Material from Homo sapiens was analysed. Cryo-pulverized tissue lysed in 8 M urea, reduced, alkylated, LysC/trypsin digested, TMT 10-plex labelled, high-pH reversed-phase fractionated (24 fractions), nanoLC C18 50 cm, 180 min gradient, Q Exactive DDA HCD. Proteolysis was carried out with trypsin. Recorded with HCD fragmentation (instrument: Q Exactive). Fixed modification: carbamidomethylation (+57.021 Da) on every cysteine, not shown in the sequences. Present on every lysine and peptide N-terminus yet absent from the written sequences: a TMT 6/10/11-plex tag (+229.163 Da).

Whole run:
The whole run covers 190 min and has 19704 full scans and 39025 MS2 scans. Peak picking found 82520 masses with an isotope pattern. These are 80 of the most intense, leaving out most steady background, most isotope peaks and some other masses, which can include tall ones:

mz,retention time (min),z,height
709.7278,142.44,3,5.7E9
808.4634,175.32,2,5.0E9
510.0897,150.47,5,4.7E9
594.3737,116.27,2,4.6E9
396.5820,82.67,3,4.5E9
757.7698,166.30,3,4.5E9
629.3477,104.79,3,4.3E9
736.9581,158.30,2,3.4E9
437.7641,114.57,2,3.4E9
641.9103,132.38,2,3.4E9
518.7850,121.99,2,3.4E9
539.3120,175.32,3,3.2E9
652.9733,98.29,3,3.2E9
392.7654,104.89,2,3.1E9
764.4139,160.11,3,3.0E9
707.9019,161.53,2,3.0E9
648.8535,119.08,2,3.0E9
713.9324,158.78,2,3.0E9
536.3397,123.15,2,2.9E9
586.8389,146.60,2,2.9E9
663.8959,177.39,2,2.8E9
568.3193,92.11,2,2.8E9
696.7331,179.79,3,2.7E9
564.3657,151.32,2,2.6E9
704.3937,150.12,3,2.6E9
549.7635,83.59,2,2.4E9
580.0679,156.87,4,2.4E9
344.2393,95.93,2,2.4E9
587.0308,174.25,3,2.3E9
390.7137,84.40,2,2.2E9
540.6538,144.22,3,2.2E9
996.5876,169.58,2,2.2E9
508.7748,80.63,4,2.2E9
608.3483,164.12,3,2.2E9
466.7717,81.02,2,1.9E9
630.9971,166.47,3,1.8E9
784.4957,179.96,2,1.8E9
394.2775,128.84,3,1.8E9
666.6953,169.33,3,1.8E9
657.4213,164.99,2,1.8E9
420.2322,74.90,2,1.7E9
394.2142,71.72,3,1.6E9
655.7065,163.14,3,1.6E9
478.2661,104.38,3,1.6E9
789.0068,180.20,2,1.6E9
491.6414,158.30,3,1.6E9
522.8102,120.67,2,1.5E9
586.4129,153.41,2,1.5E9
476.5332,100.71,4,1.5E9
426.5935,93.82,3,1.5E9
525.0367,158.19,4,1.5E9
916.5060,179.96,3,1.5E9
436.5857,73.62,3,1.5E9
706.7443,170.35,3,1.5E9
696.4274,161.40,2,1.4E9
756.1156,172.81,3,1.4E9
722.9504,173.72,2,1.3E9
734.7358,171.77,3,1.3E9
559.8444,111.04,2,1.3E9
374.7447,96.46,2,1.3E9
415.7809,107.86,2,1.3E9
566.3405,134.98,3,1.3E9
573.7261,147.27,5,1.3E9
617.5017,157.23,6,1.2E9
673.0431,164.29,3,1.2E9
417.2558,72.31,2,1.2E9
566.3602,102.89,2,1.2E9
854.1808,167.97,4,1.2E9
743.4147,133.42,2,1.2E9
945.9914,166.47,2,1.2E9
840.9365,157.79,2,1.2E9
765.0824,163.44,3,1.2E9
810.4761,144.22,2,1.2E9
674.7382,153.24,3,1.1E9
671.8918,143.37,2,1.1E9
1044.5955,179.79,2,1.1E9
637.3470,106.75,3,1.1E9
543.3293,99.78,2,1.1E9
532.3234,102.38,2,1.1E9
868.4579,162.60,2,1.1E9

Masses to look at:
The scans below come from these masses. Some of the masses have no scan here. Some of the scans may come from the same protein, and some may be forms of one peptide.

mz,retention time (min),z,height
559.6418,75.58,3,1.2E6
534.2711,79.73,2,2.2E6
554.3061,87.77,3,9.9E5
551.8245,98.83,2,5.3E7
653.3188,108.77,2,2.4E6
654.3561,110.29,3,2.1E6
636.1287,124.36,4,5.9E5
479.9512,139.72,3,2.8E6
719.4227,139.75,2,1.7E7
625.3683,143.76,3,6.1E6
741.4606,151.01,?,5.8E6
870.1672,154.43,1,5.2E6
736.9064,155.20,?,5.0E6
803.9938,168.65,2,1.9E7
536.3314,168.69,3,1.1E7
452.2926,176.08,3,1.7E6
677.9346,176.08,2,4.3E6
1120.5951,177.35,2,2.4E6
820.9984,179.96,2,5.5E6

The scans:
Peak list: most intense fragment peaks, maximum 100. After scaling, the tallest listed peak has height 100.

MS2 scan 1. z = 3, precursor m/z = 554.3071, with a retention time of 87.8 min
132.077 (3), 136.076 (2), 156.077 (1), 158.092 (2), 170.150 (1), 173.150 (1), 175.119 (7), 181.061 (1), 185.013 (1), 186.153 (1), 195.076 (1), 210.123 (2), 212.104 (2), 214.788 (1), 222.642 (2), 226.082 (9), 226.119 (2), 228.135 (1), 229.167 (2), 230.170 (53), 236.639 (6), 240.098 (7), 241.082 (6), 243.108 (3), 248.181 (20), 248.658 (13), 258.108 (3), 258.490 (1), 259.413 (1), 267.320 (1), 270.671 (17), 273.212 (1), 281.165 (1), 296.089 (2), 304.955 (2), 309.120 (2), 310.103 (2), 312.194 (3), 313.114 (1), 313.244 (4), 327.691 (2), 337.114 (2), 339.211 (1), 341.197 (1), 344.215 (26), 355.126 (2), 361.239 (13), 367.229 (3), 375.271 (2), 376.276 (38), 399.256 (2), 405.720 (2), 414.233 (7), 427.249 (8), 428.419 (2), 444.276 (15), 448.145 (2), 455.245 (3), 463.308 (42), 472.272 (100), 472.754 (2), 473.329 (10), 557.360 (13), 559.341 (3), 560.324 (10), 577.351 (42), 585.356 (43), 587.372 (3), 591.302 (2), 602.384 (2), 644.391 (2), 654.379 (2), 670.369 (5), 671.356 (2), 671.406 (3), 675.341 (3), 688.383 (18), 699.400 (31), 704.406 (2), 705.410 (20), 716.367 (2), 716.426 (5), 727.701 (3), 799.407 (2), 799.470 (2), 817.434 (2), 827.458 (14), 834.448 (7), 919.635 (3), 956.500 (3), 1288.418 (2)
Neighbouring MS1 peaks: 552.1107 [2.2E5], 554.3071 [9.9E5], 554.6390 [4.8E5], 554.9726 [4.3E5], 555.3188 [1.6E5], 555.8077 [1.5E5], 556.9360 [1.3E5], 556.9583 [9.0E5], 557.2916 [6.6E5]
Possible identities:
  NQLNQEQNSK	0.99
From: Apoptosis-stimulating of p53 protein 1 (PPP1R13B, Q96KQ4)
Peaks accounted for: {"228.14": "internal LN", "230.17": "intact tag", "240.10": "internal QE-H2O", "243.11": "internal NQ", "258.11": "internal QE", "344.22": "b1", "376.28": "y1", "444.28": "a2", "455.25": "b2-NH3", "463.31": "y2", "472.27": "b2", "472.75": "y6-H2O²⁺", "557.36": "a3", "559.34": "y3-H2O", "560.32": "y3-NH3", "577.35": "y3", "585.36": "b3", "671.41": "a4", "688.38": "y4-NH3", "699.40": "b4", "705.41": "y4", "817.43": "y5-NH3", "827.46": "b5", "834.45": "y5", "956.50": "b6"}

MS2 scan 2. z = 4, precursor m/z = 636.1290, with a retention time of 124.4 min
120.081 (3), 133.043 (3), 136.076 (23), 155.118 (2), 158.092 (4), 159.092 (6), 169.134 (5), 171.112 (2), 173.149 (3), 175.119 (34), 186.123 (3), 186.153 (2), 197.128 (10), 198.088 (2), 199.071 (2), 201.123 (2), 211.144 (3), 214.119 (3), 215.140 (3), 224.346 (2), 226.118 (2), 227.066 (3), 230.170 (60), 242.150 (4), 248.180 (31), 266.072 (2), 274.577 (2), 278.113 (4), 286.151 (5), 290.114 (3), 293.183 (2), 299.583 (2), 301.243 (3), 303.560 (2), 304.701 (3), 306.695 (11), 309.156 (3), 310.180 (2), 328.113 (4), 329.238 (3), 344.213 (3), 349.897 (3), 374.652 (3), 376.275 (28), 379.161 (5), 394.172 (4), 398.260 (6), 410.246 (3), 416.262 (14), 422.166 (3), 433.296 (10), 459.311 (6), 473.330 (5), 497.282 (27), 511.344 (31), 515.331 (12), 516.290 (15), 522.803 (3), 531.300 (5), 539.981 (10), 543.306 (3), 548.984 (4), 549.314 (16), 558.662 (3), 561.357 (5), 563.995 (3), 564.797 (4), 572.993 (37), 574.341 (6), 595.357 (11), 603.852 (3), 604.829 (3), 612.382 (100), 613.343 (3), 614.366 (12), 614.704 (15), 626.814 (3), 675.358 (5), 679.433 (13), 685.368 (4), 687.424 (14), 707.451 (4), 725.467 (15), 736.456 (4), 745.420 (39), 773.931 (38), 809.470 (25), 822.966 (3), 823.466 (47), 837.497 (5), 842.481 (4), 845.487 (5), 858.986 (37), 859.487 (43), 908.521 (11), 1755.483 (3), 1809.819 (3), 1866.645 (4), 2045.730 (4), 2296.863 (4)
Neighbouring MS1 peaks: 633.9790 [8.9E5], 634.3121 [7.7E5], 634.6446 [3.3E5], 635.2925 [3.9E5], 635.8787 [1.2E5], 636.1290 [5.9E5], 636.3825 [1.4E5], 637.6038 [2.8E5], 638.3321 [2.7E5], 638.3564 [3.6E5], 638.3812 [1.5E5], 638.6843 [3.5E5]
Possible identities:
  TTRKEQTADGVAVIPVLQR via the M+1 peak	0.99
From: ADP-sugar pyrophosphatase (NUDT5, Q9UKK9)
Peaks accounted for: {"158.09": "y1-NH3", "169.13": "internal PV-CO", "171.11": "internal VA", "175.12": "y1", "197.13": "internal PV", "211.14": "internal IP", "230.17": "intact tag", "242.15": "internal LQ", "286.15": "y2-NH3", "306.70": "y5²⁺", "416.26": "y3", "497.28": "b9³⁺", "515.33": "y4", "516.29": "b10³⁺", "549.31": "b11³⁺", "572.99": "b12³⁺", "595.36": "y5-NH3", "612.38": "y5", "725.47": "y6", "745.42": "b9²⁺", "773.93": "b10²⁺", "823.47": "b11²⁺", "858.99": "b12²⁺", "859.49": "b12²⁺ 13C", "908.52": "b13²⁺"}

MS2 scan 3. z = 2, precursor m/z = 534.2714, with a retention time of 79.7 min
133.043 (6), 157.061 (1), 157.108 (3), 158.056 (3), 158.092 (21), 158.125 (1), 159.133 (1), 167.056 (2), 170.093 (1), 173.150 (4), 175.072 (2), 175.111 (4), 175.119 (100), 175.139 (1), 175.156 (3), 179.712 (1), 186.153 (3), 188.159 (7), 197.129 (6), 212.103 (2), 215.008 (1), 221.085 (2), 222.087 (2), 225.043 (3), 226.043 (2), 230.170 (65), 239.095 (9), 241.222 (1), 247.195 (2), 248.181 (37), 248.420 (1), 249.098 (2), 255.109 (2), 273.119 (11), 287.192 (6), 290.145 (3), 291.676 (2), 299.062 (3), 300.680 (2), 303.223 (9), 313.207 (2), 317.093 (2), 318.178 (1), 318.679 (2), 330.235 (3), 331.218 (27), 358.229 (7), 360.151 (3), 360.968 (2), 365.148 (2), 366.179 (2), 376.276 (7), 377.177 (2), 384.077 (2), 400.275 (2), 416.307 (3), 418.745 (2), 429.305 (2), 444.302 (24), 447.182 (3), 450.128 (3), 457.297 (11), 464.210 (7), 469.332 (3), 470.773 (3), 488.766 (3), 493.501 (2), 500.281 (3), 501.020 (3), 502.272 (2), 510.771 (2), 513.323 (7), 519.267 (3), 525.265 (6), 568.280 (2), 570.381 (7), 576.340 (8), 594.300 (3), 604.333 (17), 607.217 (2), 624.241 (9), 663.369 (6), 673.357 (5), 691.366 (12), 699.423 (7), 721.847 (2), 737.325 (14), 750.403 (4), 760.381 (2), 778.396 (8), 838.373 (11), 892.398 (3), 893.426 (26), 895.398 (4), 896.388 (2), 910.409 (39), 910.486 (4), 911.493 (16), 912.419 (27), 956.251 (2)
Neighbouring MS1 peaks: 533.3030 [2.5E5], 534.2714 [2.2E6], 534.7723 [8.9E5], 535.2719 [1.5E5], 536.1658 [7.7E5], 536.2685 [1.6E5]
Possible identities:
  TLCSSDR	0.99
From: P2X purinoceptor 7 (P2RX7, Q99572)
Peaks accounted for: {"133.04": "imm C(cam)", "157.06": "internal SS-H2O", "157.11": "y1-H2O", "158.09": "y1-NH3", "175.07": "internal SS", "175.12": "y1", "230.17": "intact tag", "273.12": "y2-NH3", "290.15": "y2", "303.22": "a1", "331.22": "b1", "360.15": "y3-NH3", "377.18": "y3", "416.31": "a2", "444.30": "b2", "447.18": "y4-NH3", "450.13": "internal CSSD", "464.21": "y4", "525.27": "precursor-H2O²⁺", "576.34": "a3", "604.33": "b3", "607.22": "y5-NH3", "624.24": "y5", "663.37": "a4", "673.36": "b4-H2O", "691.37": "b4", "737.33": "y6", "750.40": "a5", "760.38": "b5-H2O", "778.40": "b5", "893.43": "b6"}

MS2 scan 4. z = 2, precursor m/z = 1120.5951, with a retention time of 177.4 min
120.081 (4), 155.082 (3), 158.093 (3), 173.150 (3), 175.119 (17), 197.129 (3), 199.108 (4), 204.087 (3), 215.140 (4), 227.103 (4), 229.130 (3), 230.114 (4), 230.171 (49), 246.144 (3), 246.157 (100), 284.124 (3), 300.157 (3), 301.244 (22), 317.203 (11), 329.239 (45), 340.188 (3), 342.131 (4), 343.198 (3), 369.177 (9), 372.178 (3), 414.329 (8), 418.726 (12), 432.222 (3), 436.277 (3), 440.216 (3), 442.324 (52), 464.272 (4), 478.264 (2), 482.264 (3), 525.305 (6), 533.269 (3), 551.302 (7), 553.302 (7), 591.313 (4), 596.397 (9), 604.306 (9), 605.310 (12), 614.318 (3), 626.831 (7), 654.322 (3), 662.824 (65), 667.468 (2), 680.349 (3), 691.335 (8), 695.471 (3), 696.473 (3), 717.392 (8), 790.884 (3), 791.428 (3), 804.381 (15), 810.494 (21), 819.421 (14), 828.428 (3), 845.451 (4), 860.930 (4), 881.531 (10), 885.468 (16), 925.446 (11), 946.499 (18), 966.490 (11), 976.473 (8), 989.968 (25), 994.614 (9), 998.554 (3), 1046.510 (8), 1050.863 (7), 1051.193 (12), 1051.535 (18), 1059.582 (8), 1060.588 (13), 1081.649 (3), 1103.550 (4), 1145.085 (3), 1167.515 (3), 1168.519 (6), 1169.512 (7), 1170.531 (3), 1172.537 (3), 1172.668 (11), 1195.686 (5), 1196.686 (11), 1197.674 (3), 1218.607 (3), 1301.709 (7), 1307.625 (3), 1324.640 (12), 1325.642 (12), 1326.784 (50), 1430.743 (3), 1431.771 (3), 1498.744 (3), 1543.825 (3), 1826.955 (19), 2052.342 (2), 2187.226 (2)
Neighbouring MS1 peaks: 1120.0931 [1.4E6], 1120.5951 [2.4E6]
Possible identities: not identified

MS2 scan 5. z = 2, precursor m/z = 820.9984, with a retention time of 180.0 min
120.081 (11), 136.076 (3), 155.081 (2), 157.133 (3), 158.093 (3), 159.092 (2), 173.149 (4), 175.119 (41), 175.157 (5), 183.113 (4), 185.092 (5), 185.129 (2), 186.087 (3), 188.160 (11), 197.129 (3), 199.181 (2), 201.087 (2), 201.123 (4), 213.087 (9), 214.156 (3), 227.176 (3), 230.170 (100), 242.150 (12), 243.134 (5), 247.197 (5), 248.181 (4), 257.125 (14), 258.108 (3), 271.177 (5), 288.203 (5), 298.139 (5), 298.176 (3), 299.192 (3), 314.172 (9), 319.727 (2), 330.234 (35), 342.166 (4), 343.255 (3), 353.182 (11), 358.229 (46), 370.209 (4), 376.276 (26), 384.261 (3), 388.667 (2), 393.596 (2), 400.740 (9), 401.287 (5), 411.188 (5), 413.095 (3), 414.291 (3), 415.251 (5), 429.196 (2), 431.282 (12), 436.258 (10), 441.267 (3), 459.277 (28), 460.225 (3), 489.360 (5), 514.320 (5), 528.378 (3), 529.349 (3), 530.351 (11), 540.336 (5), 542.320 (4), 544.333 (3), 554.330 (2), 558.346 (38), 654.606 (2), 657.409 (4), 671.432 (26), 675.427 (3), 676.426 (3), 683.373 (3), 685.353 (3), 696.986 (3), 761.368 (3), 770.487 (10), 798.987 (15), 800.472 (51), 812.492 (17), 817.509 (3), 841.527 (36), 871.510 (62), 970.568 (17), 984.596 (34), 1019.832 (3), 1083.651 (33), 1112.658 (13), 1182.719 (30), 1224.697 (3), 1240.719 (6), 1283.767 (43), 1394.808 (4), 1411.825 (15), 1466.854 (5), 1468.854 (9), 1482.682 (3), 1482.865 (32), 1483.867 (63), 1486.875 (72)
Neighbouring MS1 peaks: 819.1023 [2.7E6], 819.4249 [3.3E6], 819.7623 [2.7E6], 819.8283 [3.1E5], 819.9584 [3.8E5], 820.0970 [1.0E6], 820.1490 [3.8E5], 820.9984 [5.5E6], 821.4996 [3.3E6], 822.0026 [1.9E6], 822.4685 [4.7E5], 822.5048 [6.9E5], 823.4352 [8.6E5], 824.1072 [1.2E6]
Possible identities:
  QTVLEALQQLIR	0.99
From: Ubiquitin carboxyl-terminal hydrolase BAP1 (BAP1, Q92560)
Peaks accounted for: {"157.13": "internal AL-CO", "158.09": "y1-NH3", "175.12": "y1", "183.11": "internal TV-H2O", "185.13": "internal AL", "199.18": "internal LI-CO", "201.09": "internal EA", "201.12": "internal TV", "214.16": "internal LQ-CO", "227.18": "internal LI", "230.17": "intact tag", "242.15": "internal LQ", "243.13": "internal LE", "257.13": "internal QQ", "271.18": "y2-NH3", "288.20": "y2", "314.17": "internal LEA", "330.23": "a1", "358.23": "b1", "370.21": "internal LQQ", "384.26": "y3-NH3", "401.29": "y3", "431.28": "a2", "441.27": "b2-H2O", "459.28": "b2", "529.35": "y4", "530.35": "a3", "540.34": "b3-H2O", "558.35": "b3", "657.41": "y5", "671.43": "b4", "770.49": "y6", "800.47": "b5", "812.49": "precursor-NH3²⁺", "841.53": "y7", "871.51": "b6", "970.57": "y8", "984.60": "b7", "1083.65": "y9", "1112.66": "b8", "1182.72": "y10", "1240.72": "b9", "1283.77": "y11"}

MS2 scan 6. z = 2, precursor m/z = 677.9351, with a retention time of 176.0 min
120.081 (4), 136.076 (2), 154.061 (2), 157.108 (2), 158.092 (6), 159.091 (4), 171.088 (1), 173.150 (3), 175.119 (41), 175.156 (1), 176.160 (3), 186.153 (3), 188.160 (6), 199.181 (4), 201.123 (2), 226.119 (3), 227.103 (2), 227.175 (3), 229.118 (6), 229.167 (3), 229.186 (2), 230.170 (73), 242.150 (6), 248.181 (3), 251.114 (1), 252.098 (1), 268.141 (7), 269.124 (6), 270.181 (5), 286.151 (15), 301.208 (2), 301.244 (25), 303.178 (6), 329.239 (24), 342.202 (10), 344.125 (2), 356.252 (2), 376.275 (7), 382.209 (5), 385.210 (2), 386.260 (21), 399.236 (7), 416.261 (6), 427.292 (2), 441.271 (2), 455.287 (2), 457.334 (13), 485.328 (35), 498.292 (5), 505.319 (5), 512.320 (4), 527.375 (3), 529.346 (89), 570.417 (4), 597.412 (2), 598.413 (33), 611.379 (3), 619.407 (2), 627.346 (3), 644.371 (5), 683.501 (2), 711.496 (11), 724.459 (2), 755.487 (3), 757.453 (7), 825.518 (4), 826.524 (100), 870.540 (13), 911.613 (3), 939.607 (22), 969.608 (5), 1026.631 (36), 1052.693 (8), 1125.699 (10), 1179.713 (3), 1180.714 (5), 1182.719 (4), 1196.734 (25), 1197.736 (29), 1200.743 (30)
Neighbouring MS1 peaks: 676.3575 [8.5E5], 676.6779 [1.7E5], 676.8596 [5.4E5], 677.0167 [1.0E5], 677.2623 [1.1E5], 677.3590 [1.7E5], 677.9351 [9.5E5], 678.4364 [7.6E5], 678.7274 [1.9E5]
Possible identities:
  VGVLLDILQR	0.99
From: Caspase recruitment domain-containing protein 9 (CARD9, Q9H257)
Peaks accounted for: {"157.11": "y1-H2O", "158.09": "y1-NH3", "175.12": "y1", "199.18": "internal LL-CO", "201.12": "internal LD-CO", "227.18": "internal LL", "229.12": "internal LD", "230.17": "intact tag", "242.15": "internal LQ", "270.18": "internal GVL", "286.15": "y2-NH3", "301.24": "a1", "303.18": "y2", "329.24": "b1", "342.20": "internal LLD", "386.26": "b2", "399.24": "y3-NH3", "416.26": "y3", "441.27": "internal VLLD", "455.29": "internal LLDI", "457.33": "a3", "485.33": "b3", "512.32": "y4-NH3", "529.35": "y4", "570.42": "a4", "598.41": "b4", "627.35": "y5-NH3", "644.37": "y5", "683.50": "a5", "711.50": "b5", "757.45": "y6", "826.52": "b6", "870.54": "y7", "911.61": "a7", "939.61": "b7", "969.61": "y8", "1026.63": "y9", "1052.69": "b8"}

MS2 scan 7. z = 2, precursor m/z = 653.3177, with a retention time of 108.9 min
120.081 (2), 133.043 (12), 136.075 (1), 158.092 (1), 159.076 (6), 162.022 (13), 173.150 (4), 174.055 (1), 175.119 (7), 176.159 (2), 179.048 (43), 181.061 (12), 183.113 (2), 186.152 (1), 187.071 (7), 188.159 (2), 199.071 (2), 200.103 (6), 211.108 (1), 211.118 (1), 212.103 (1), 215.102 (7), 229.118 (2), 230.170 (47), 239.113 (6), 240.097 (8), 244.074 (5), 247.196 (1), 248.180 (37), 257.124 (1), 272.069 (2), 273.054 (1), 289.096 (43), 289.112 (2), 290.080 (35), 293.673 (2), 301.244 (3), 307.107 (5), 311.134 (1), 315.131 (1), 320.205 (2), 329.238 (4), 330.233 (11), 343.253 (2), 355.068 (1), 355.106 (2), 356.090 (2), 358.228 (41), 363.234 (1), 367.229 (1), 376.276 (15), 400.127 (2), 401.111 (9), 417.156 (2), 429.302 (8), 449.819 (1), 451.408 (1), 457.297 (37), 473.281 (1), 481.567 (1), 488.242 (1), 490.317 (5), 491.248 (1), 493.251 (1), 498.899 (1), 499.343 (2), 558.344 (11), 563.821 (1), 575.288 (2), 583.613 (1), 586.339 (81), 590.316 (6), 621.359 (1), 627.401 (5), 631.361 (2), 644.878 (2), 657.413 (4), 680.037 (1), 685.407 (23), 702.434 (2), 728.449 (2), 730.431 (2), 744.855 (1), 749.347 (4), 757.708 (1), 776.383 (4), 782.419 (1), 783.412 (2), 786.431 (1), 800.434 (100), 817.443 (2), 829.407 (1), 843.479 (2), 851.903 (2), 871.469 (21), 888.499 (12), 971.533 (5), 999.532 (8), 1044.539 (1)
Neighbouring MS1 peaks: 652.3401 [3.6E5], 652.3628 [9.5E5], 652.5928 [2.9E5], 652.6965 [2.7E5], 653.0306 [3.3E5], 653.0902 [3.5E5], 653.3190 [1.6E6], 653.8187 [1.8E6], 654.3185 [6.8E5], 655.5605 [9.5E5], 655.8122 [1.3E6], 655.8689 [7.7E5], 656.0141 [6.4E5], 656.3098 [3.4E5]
Possible identities:
  QVEVDAQQC	0.99
From: Ras-related protein Rap-1b (RAP1B, P61224) (or a close relative)
Peaks accounted for: {"133.04": "imm C(cam)", "159.08": "internal DA-CO", "179.05": "y1", "187.07": "internal DA", "200.10": "internal AQ", "211.11": "internal VE-H2O", "215.10": "internal VD", "229.12": "internal VE", "230.17": "intact tag", "257.12": "internal QQ", "289.10": "y2-H2O", "290.08": "y2-NH3", "307.11": "y2", "315.13": "internal DAQ", "330.23": "a1", "358.23": "b1", "417.16": "y3-H2O", "429.30": "a2", "457.30": "b2", "558.34": "a3", "586.34": "b3", "657.41": "a4", "685.41": "b4", "782.42": "b5-H2O", "783.41": "b5-NH3", "800.43": "b5", "843.48": "a6", "871.47": "b6", "971.53": "a7", "999.53": "b7"}

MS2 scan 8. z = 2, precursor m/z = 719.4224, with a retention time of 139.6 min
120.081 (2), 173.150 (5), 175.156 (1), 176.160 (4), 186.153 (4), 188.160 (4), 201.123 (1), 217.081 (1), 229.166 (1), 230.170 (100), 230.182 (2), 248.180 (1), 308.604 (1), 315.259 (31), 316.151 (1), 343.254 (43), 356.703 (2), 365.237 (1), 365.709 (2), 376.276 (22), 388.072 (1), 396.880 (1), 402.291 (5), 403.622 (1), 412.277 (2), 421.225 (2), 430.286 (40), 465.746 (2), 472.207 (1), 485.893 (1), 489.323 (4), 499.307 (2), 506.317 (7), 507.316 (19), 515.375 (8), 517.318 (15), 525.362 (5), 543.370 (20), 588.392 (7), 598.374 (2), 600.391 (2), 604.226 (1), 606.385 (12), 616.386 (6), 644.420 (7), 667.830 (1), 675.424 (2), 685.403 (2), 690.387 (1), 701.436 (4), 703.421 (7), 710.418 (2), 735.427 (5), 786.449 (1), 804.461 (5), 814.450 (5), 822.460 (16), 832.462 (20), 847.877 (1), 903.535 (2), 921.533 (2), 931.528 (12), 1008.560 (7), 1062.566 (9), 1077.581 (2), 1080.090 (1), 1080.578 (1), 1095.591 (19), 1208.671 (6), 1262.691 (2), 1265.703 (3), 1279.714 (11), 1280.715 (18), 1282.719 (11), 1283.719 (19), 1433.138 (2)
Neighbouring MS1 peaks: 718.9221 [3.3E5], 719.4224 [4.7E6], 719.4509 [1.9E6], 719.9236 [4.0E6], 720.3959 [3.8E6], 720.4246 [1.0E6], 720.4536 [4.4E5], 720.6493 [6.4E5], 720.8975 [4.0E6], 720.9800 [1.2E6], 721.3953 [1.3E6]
Possible identities:
  ISSVSEVMK	0.99
From: MICOS complex subunit MIC60 (IMMT, Q16891)
Peaks accounted for: {"217.08": "internal SE", "230.17": "intact tag", "315.26": "a1", "316.15": "internal VSE", "343.25": "b1", "376.28": "y1", "402.29": "a2", "412.28": "b2-H2O", "430.29": "b2", "489.32": "a3", "499.31": "b3-H2O", "507.32": "y2", "517.32": "b3", "588.39": "a4", "598.37": "b4-H2O", "606.39": "y3", "616.39": "b4", "675.42": "a5", "685.40": "b5-H2O", "703.42": "b5", "710.42": "precursor-H2O²⁺", "735.43": "y4", "804.46": "a6", "814.45": "b6-H2O", "822.46": "y5", "832.46": "b6", "903.54": "a7", "921.53": "y6", "931.53": "b7", "1008.56": "y7", "1062.57": "b8", "1077.58": "y8-H2O", "1095.59": "y8"}

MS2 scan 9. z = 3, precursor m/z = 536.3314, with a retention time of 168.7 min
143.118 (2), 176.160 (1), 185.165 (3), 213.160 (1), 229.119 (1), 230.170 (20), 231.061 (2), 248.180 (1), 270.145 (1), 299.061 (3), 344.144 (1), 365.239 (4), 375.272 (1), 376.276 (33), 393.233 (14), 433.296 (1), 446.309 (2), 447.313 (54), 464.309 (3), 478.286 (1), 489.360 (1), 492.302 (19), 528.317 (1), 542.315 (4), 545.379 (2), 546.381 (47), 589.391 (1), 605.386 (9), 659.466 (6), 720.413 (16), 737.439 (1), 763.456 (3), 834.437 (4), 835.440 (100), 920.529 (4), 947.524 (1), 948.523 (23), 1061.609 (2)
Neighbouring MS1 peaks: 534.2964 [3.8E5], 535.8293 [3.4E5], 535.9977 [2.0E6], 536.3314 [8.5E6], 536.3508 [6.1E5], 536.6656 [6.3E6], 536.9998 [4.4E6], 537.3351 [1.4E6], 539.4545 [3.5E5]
Possible identities:
  YVLDDLIVAK	0.99
From: Exocyst complex component 3 (EXOC3, O60645)
Peaks accounted for: {"185.17": "internal VL-CO", "213.16": "internal VL", "229.12": "internal LD", "230.17": "intact tag", "231.06": "internal DD", "344.14": "internal LDD", "365.24": "a1", "376.28": "y1", "393.23": "b1", "447.31": "y2", "464.31": "a2", "492.30": "b2", "546.38": "y3", "605.39": "b3", "659.47": "y4", "720.41": "b4", "835.44": "b5", "920.53": "a6", "948.52": "b6", "1061.61": "b7"}

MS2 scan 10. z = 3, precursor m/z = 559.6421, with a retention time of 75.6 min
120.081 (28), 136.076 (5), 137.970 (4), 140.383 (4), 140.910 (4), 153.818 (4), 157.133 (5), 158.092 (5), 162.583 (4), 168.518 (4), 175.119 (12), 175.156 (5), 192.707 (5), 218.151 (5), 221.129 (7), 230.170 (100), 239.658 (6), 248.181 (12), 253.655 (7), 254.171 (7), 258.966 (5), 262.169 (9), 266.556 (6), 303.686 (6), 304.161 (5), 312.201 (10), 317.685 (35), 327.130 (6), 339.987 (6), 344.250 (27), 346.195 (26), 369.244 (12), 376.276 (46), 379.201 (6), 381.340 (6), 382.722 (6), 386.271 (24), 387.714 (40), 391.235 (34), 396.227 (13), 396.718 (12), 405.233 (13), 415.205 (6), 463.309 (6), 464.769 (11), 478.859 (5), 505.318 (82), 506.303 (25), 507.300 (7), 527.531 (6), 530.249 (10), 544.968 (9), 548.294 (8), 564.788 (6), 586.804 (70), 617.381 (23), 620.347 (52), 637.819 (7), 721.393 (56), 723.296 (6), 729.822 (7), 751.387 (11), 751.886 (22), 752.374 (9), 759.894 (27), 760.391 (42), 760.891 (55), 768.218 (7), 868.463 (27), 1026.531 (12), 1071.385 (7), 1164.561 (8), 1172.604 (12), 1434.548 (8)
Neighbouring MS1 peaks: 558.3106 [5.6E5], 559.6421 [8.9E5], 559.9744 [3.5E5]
Possible identities:
  RHQGTFTDEK	0.99
From: SWI/SNF complex subunit SMARCC1 (SMARCC1, Q92922)
Peaks accounted for: {"120.08": "imm F", "230.17": "intact tag", "253.66": "b2-NH3²⁺", "262.17": "b2²⁺", "317.69": "b3-NH3²⁺", "346.20": "b4-NH3²⁺", "376.28": "y1", "386.27": "b1", "396.23": "b5-H2O²⁺", "396.72": "b5-NH3²⁺", "405.23": "b5²⁺", "505.32": "y2", "506.30": "b2-NH3", "586.80": "b8²⁺", "620.35": "y3", "637.82": "y9-NH3²⁺", "721.39": "y4", "868.46": "y5", "1026.53": "y7", "1172.60": "b8"}

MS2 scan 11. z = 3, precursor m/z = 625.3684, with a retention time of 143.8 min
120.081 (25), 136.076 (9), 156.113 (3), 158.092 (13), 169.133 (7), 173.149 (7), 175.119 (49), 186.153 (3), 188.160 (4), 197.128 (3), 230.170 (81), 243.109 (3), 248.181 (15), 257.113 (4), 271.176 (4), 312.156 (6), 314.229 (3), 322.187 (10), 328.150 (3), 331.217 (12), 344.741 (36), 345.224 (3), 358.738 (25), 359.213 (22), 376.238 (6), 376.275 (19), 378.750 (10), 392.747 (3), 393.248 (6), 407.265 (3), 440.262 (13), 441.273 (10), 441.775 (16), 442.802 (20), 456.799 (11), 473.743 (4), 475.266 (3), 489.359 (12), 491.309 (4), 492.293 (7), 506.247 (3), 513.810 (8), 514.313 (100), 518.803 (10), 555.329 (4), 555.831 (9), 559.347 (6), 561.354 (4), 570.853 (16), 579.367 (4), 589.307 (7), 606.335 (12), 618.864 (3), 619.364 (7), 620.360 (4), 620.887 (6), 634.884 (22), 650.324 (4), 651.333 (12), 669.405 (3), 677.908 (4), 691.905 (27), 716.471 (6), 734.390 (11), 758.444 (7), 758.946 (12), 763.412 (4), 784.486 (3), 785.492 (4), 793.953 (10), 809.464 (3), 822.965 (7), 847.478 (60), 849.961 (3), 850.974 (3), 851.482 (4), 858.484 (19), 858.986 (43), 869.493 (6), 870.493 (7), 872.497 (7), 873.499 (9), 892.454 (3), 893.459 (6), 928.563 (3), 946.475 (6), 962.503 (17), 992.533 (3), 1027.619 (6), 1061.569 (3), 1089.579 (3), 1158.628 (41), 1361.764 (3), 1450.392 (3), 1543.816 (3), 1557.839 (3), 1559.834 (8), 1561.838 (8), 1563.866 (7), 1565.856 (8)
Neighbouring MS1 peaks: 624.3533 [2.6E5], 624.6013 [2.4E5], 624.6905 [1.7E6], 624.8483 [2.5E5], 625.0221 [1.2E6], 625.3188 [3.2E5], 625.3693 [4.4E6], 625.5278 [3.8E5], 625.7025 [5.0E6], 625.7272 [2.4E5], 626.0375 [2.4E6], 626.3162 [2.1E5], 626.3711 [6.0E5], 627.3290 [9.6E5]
Possible identities:
  EKPVDLQNFGLR	0.99
From: SWI/SNF complex subunit SMARCC1 (SMARCC1, Q92922)
Peaks accounted for: {"120.08": "imm F", "158.09": "y1-NH3", "169.13": "internal PV-CO", "175.12": "y1", "197.13": "internal PV", "230.17": "intact tag", "243.11": "internal QN", "271.18": "y2-NH3", "312.16": "internal PVD", "331.22": "a1", "345.22": "y3", "358.74": "b2²⁺", "359.21": "b1", "407.27": "b3²⁺", "456.80": "b4²⁺", "475.27": "y4-NH3", "492.29": "y4", "514.31": "b5²⁺", "570.85": "b6²⁺", "589.31": "y5-NH3", "606.34": "y5", "619.36": "precursor-H2O³⁺", "634.88": "b7²⁺", "691.91": "b8²⁺", "716.47": "b2", "734.39": "y6", "758.44": "y11²⁺", "758.95": "y11²⁺ 13C", "793.95": "b10²⁺", "847.48": "y7", "962.50": "y8", "1027.62": "b5", "1061.57": "y9", "1158.63": "y10"}
Probable second peptide in the scan: RVVAEPVELAQEFR (3+), giving y2 322.19, y5 650.32, y6 763.41, b5 784.49, y7 892.45

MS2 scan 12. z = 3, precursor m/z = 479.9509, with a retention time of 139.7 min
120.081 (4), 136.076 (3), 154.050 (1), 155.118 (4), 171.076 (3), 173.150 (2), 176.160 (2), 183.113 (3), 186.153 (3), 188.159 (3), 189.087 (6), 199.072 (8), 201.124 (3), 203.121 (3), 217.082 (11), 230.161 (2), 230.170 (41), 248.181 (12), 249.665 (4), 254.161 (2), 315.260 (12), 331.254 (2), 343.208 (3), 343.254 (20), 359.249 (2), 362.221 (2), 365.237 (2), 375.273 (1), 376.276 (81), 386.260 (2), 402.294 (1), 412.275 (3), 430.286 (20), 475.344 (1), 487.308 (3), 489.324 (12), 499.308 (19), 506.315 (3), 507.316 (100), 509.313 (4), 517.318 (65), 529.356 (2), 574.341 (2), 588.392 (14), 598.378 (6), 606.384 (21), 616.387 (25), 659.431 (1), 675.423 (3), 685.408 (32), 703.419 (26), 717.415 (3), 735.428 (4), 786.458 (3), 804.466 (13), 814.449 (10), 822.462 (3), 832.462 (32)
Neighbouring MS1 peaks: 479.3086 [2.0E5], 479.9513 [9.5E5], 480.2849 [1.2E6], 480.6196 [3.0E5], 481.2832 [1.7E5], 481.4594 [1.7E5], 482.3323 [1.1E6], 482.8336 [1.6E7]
The same neutral mass as scan 8, in a different charge state and at about the same time. The peaks in common include scan 8's b4, b5, b6, y1, y2, y3, y4 and y5.
Possible identities:
  ISSVSEVMK	0.99
From: MICOS complex subunit MIC60 (IMMT, Q16891)
Peaks accounted for: {"189.09": "internal SE-CO", "199.07": "internal SE-H2O", "217.08": "internal SE", "230.17": "intact tag", "254.16": "y2²⁺", "315.26": "a1", "343.25": "b1", "359.25": "y1-NH3", "376.28": "y1", "402.29": "a2", "412.28": "b2-H2O", "430.29": "b2", "489.32": "a3", "499.31": "b3-H2O", "507.32": "y2", "517.32": "b3", "588.39": "a4", "598.38": "b4-H2O", "606.38": "y3", "616.39": "b4", "675.42": "a5", "685.41": "b5-H2O", "703.42": "b5", "717.42": "y4-H2O", "735.43": "y4", "804.47": "a6", "814.45": "b6-H2O", "822.46": "y5", "832.46": "b6"}

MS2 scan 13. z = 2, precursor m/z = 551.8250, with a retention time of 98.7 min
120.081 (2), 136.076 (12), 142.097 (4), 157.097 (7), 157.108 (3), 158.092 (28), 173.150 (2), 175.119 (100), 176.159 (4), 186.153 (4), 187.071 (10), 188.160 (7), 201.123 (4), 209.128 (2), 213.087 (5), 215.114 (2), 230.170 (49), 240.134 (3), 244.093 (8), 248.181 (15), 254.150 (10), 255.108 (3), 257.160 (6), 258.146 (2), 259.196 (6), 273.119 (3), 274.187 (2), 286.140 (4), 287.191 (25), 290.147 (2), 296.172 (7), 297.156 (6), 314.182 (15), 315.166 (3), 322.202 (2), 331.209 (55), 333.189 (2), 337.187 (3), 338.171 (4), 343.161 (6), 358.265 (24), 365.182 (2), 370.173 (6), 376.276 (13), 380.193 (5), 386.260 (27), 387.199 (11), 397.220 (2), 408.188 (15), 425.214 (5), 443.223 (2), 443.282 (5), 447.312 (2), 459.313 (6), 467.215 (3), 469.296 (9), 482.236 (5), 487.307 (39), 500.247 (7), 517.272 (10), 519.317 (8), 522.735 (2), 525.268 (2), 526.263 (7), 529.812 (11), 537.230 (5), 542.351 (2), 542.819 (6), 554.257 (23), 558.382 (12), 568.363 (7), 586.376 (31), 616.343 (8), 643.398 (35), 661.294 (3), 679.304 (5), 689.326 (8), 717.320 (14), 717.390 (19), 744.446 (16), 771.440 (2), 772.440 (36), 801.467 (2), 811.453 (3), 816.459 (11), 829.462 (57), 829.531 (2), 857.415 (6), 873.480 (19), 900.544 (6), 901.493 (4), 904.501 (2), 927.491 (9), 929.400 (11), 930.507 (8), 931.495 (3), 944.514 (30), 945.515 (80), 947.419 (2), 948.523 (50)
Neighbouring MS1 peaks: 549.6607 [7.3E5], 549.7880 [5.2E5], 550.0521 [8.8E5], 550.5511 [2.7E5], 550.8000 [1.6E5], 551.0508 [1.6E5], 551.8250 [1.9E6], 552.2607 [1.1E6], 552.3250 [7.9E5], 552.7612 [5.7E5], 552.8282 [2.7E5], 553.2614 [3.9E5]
Possible identities:
  GVTVGEGVR	0.99
From: Mannose-1-phosphate guanylyltransferase regulatory subunit alpha (GMPPA, Q96IJ6)
Peaks accounted for: {"157.10": "internal VG", "157.11": "y1-H2O", "158.09": "y1-NH3", "175.12": "y1", "187.07": "internal GE", "201.12": "internal VT", "230.17": "intact tag", "240.13": "internal TVG-H2O", "244.09": "internal GEG", "257.16": "y2-NH3", "258.15": "internal TVG", "259.20": "a1", "274.19": "y2", "286.14": "internal VGE", "287.19": "b1", "314.18": "y3-NH3", "331.21": "y3", "343.16": "internal VGEG", "358.27": "a2", "386.26": "b2", "443.22": "y4-NH3", "459.31": "a3", "469.30": "b3-H2O", "487.31": "b3", "500.25": "y5-NH3", "517.27": "y5", "542.82": "precursor-H2O²⁺", "558.38": "a4", "568.36": "b4-H2O", "586.38": "b4", "616.34": "y6", "643.40": "b5", "717.39": "y7", "744.45": "a6", "772.44": "b6", "801.47": "a7", "811.45": "b7-H2O", "816.46": "y8", "829.46": "b7"}

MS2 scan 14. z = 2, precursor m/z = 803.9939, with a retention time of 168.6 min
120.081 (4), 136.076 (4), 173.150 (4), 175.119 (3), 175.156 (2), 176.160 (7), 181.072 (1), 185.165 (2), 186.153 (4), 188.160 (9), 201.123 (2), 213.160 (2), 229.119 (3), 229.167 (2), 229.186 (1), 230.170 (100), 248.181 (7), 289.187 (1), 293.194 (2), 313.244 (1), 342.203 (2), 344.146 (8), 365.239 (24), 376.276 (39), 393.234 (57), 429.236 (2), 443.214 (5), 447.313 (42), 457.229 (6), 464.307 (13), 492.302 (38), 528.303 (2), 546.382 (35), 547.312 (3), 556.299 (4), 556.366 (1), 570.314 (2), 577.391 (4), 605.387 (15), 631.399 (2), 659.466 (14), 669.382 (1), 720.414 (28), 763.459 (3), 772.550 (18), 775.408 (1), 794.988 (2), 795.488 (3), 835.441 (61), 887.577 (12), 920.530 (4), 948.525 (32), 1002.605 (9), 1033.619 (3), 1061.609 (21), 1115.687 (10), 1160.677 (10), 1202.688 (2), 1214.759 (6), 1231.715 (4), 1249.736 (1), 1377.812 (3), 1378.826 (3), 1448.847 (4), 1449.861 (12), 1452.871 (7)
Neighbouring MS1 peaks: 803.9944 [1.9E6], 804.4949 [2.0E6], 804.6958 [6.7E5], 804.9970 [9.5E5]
Same neutral mass as scan 9, at another charge and at about the same time. The peaks in common include scan 9's b4, b5, b6, b7, y1, y2, y3 and y4.
Possible identities:
  YVLDDLIVAK	0.99
From: Exocyst complex component 3 (EXOC3, O60645)
Peaks accounted for: {"136.08": "imm Y", "185.17": "internal VL-CO", "201.12": "internal LD-CO", "213.16": "internal VL", "229.12": "internal LD", "230.17": "intact tag", "342.20": "internal DLI", "344.15": "internal LDD", "365.24": "a1", "376.28": "y1", "393.23": "b1", "443.21": "internal VLDD", "447.31": "y2", "457.23": "internal LDDL", "464.31": "a2", "492.30": "b2", "546.38": "y3", "577.39": "a3", "605.39": "b3", "659.47": "y4", "720.41": "b4", "772.55": "y5", "794.99": "precursor-H2O²⁺", "795.49": "precursor-NH3²⁺", "835.44": "b5", "887.58": "y6", "920.53": "a6", "948.53": "b6", "1002.61": "y7", "1033.62": "a7", "1061.61": "b7", "1115.69": "y8", "1160.68": "b8", "1214.76": "y9", "1231.72": "b9"}

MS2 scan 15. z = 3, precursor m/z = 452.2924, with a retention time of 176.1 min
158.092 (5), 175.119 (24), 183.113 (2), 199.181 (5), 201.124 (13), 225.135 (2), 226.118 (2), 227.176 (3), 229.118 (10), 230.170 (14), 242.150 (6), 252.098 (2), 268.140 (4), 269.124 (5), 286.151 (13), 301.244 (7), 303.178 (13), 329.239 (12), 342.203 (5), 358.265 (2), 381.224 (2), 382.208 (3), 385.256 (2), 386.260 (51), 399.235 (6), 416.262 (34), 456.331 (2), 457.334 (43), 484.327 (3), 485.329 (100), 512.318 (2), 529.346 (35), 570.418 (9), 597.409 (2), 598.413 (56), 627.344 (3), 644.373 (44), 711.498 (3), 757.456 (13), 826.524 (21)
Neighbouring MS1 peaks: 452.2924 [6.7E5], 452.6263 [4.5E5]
Same neutral mass as scan 6, in a different charge state and at about the same time. Shared peaks include scan 6's b5, b6, y1, y2, y3, y4, y5 and y6.
Possible identities:
  VGVLLDILQR	0.99
From: Caspase recruitment domain-containing protein 9 (CARD9, Q9H257)
Peaks accounted for: {"158.09": "y1-NH3", "175.12": "y1", "199.18": "internal LL-CO", "201.12": "internal LD-CO", "227.18": "internal LL", "229.12": "internal LD", "230.17": "intact tag", "242.15": "internal LQ", "286.15": "y2-NH3", "301.24": "a1", "303.18": "y2", "329.24": "b1", "342.20": "internal LLD", "358.27": "a2", "386.26": "b2", "399.24": "y3-NH3", "416.26": "y3", "457.33": "a3", "485.33": "b3", "512.32": "y4-NH3", "529.35": "y4", "570.42": "a4", "598.41": "b4", "627.34": "y5-NH3", "644.37": "y5", "711.50": "b5", "757.46": "y6", "826.52": "b6"}

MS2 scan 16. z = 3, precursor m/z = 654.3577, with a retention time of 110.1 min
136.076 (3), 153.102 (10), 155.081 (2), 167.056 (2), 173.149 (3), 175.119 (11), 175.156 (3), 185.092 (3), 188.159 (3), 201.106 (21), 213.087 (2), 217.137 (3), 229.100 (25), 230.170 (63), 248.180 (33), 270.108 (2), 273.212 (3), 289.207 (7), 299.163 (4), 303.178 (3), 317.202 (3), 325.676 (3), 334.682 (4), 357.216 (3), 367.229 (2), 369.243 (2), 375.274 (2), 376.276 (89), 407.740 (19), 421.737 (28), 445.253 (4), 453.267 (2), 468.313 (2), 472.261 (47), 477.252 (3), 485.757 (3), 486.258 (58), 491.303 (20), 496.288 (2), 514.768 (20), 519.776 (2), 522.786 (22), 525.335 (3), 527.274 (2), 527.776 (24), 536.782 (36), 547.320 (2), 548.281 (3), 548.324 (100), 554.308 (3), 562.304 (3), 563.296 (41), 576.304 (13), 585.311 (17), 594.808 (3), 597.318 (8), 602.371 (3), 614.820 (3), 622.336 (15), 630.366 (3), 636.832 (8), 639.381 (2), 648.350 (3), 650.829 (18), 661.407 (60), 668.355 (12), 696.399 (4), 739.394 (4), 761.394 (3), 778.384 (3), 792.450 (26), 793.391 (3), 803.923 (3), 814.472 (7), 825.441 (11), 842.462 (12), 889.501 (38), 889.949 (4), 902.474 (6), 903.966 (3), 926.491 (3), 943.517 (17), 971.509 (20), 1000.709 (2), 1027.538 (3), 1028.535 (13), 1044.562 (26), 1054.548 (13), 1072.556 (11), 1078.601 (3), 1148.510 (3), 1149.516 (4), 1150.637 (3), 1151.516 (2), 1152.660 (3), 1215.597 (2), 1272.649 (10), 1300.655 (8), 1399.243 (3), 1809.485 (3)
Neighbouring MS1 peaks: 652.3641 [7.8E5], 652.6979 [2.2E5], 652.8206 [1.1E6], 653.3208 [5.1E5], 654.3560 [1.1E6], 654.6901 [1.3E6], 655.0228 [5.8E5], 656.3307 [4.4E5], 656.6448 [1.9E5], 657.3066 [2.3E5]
Possible identities:
  RVGNGEETPMIGDK	0.99
From: Peptidyl-prolyl cis-trans isomerase FKBP5 (FKBP5, Q13451)
Peaks accounted for: {"201.11": "internal PM-CO", "229.10": "internal PM", "230.17": "intact tag", "357.22": "b5²⁺", "376.28": "y1", "421.74": "b6²⁺", "445.25": "y6²⁺", "468.31": "b2-NH3", "477.25": "b7-H2O²⁺", "486.26": "b7²⁺", "491.30": "y2", "525.34": "b3-NH3", "527.78": "b8-H2O²⁺", "536.78": "b8²⁺", "548.32": "y3", "576.30": "b9-H2O²⁺", "585.31": "b9²⁺", "639.38": "b4-NH3", "648.35": "precursor-H2O³⁺", "650.83": "b10²⁺", "661.41": "y4", "696.40": "b5-NH3", "792.45": "y5", "793.39": "b13²⁺", "814.47": "a6", "825.44": "b6-NH3", "842.46": "b6", "889.50": "y6", "943.52": "a7", "971.51": "b7", "1044.56": "a8", "1054.55": "b8-H2O", "1072.56": "b8", "1272.65": "a10", "1300.66": "b10"}

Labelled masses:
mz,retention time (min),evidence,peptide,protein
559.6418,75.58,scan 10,RHQGTFTDEK,SMARCC1
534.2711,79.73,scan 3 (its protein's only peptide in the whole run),TLCSSDR,P2RX7 (rests on one peptide)
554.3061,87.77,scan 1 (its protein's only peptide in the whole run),NQLNQEQNSK,PPP1R13B (rests on one peptide)
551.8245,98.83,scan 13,GVTVGEGVR,GMPPA
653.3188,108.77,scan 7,QVEVDAQQC,RAP1B (or a close relative)
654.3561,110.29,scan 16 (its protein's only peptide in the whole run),RVGNGEETPMIGDK,FKBP5 (rests on one peptide)
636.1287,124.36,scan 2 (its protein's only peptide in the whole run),TTRKEQTADGVAVIPVLQR via the M+1 peak,NUDT5 (rests on one peptide)
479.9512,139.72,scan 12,ISSVSEVMK,IMMT
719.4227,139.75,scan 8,ISSVSEVMK,IMMT
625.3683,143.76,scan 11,EKPVDLQNFGLR,SMARCC1
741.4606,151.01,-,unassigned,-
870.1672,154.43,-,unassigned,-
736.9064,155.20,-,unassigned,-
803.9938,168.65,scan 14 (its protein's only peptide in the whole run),YVLDDLIVAK,EXOC3 (rests on one peptide)
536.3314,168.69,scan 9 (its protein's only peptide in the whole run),YVLDDLIVAK,EXOC3 (rests on one peptide)
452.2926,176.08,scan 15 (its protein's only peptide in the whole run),VGVLLDILQR,CARD9 (rests on one peptide)
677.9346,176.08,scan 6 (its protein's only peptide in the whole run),VGVLLDILQR,CARD9 (rests on one peptide)
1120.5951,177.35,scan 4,unassigned,-
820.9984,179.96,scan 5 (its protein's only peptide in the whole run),QTVLEALQQLIR,BAP1 (rests on one peptide)

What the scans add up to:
- Scans 10 and 11: 2 peptides of SWI/SNF complex subunit SMARCC1 (SMARCC1, Q92922). These scans cover residues 190-199 and 591-602 of its 1105 residues.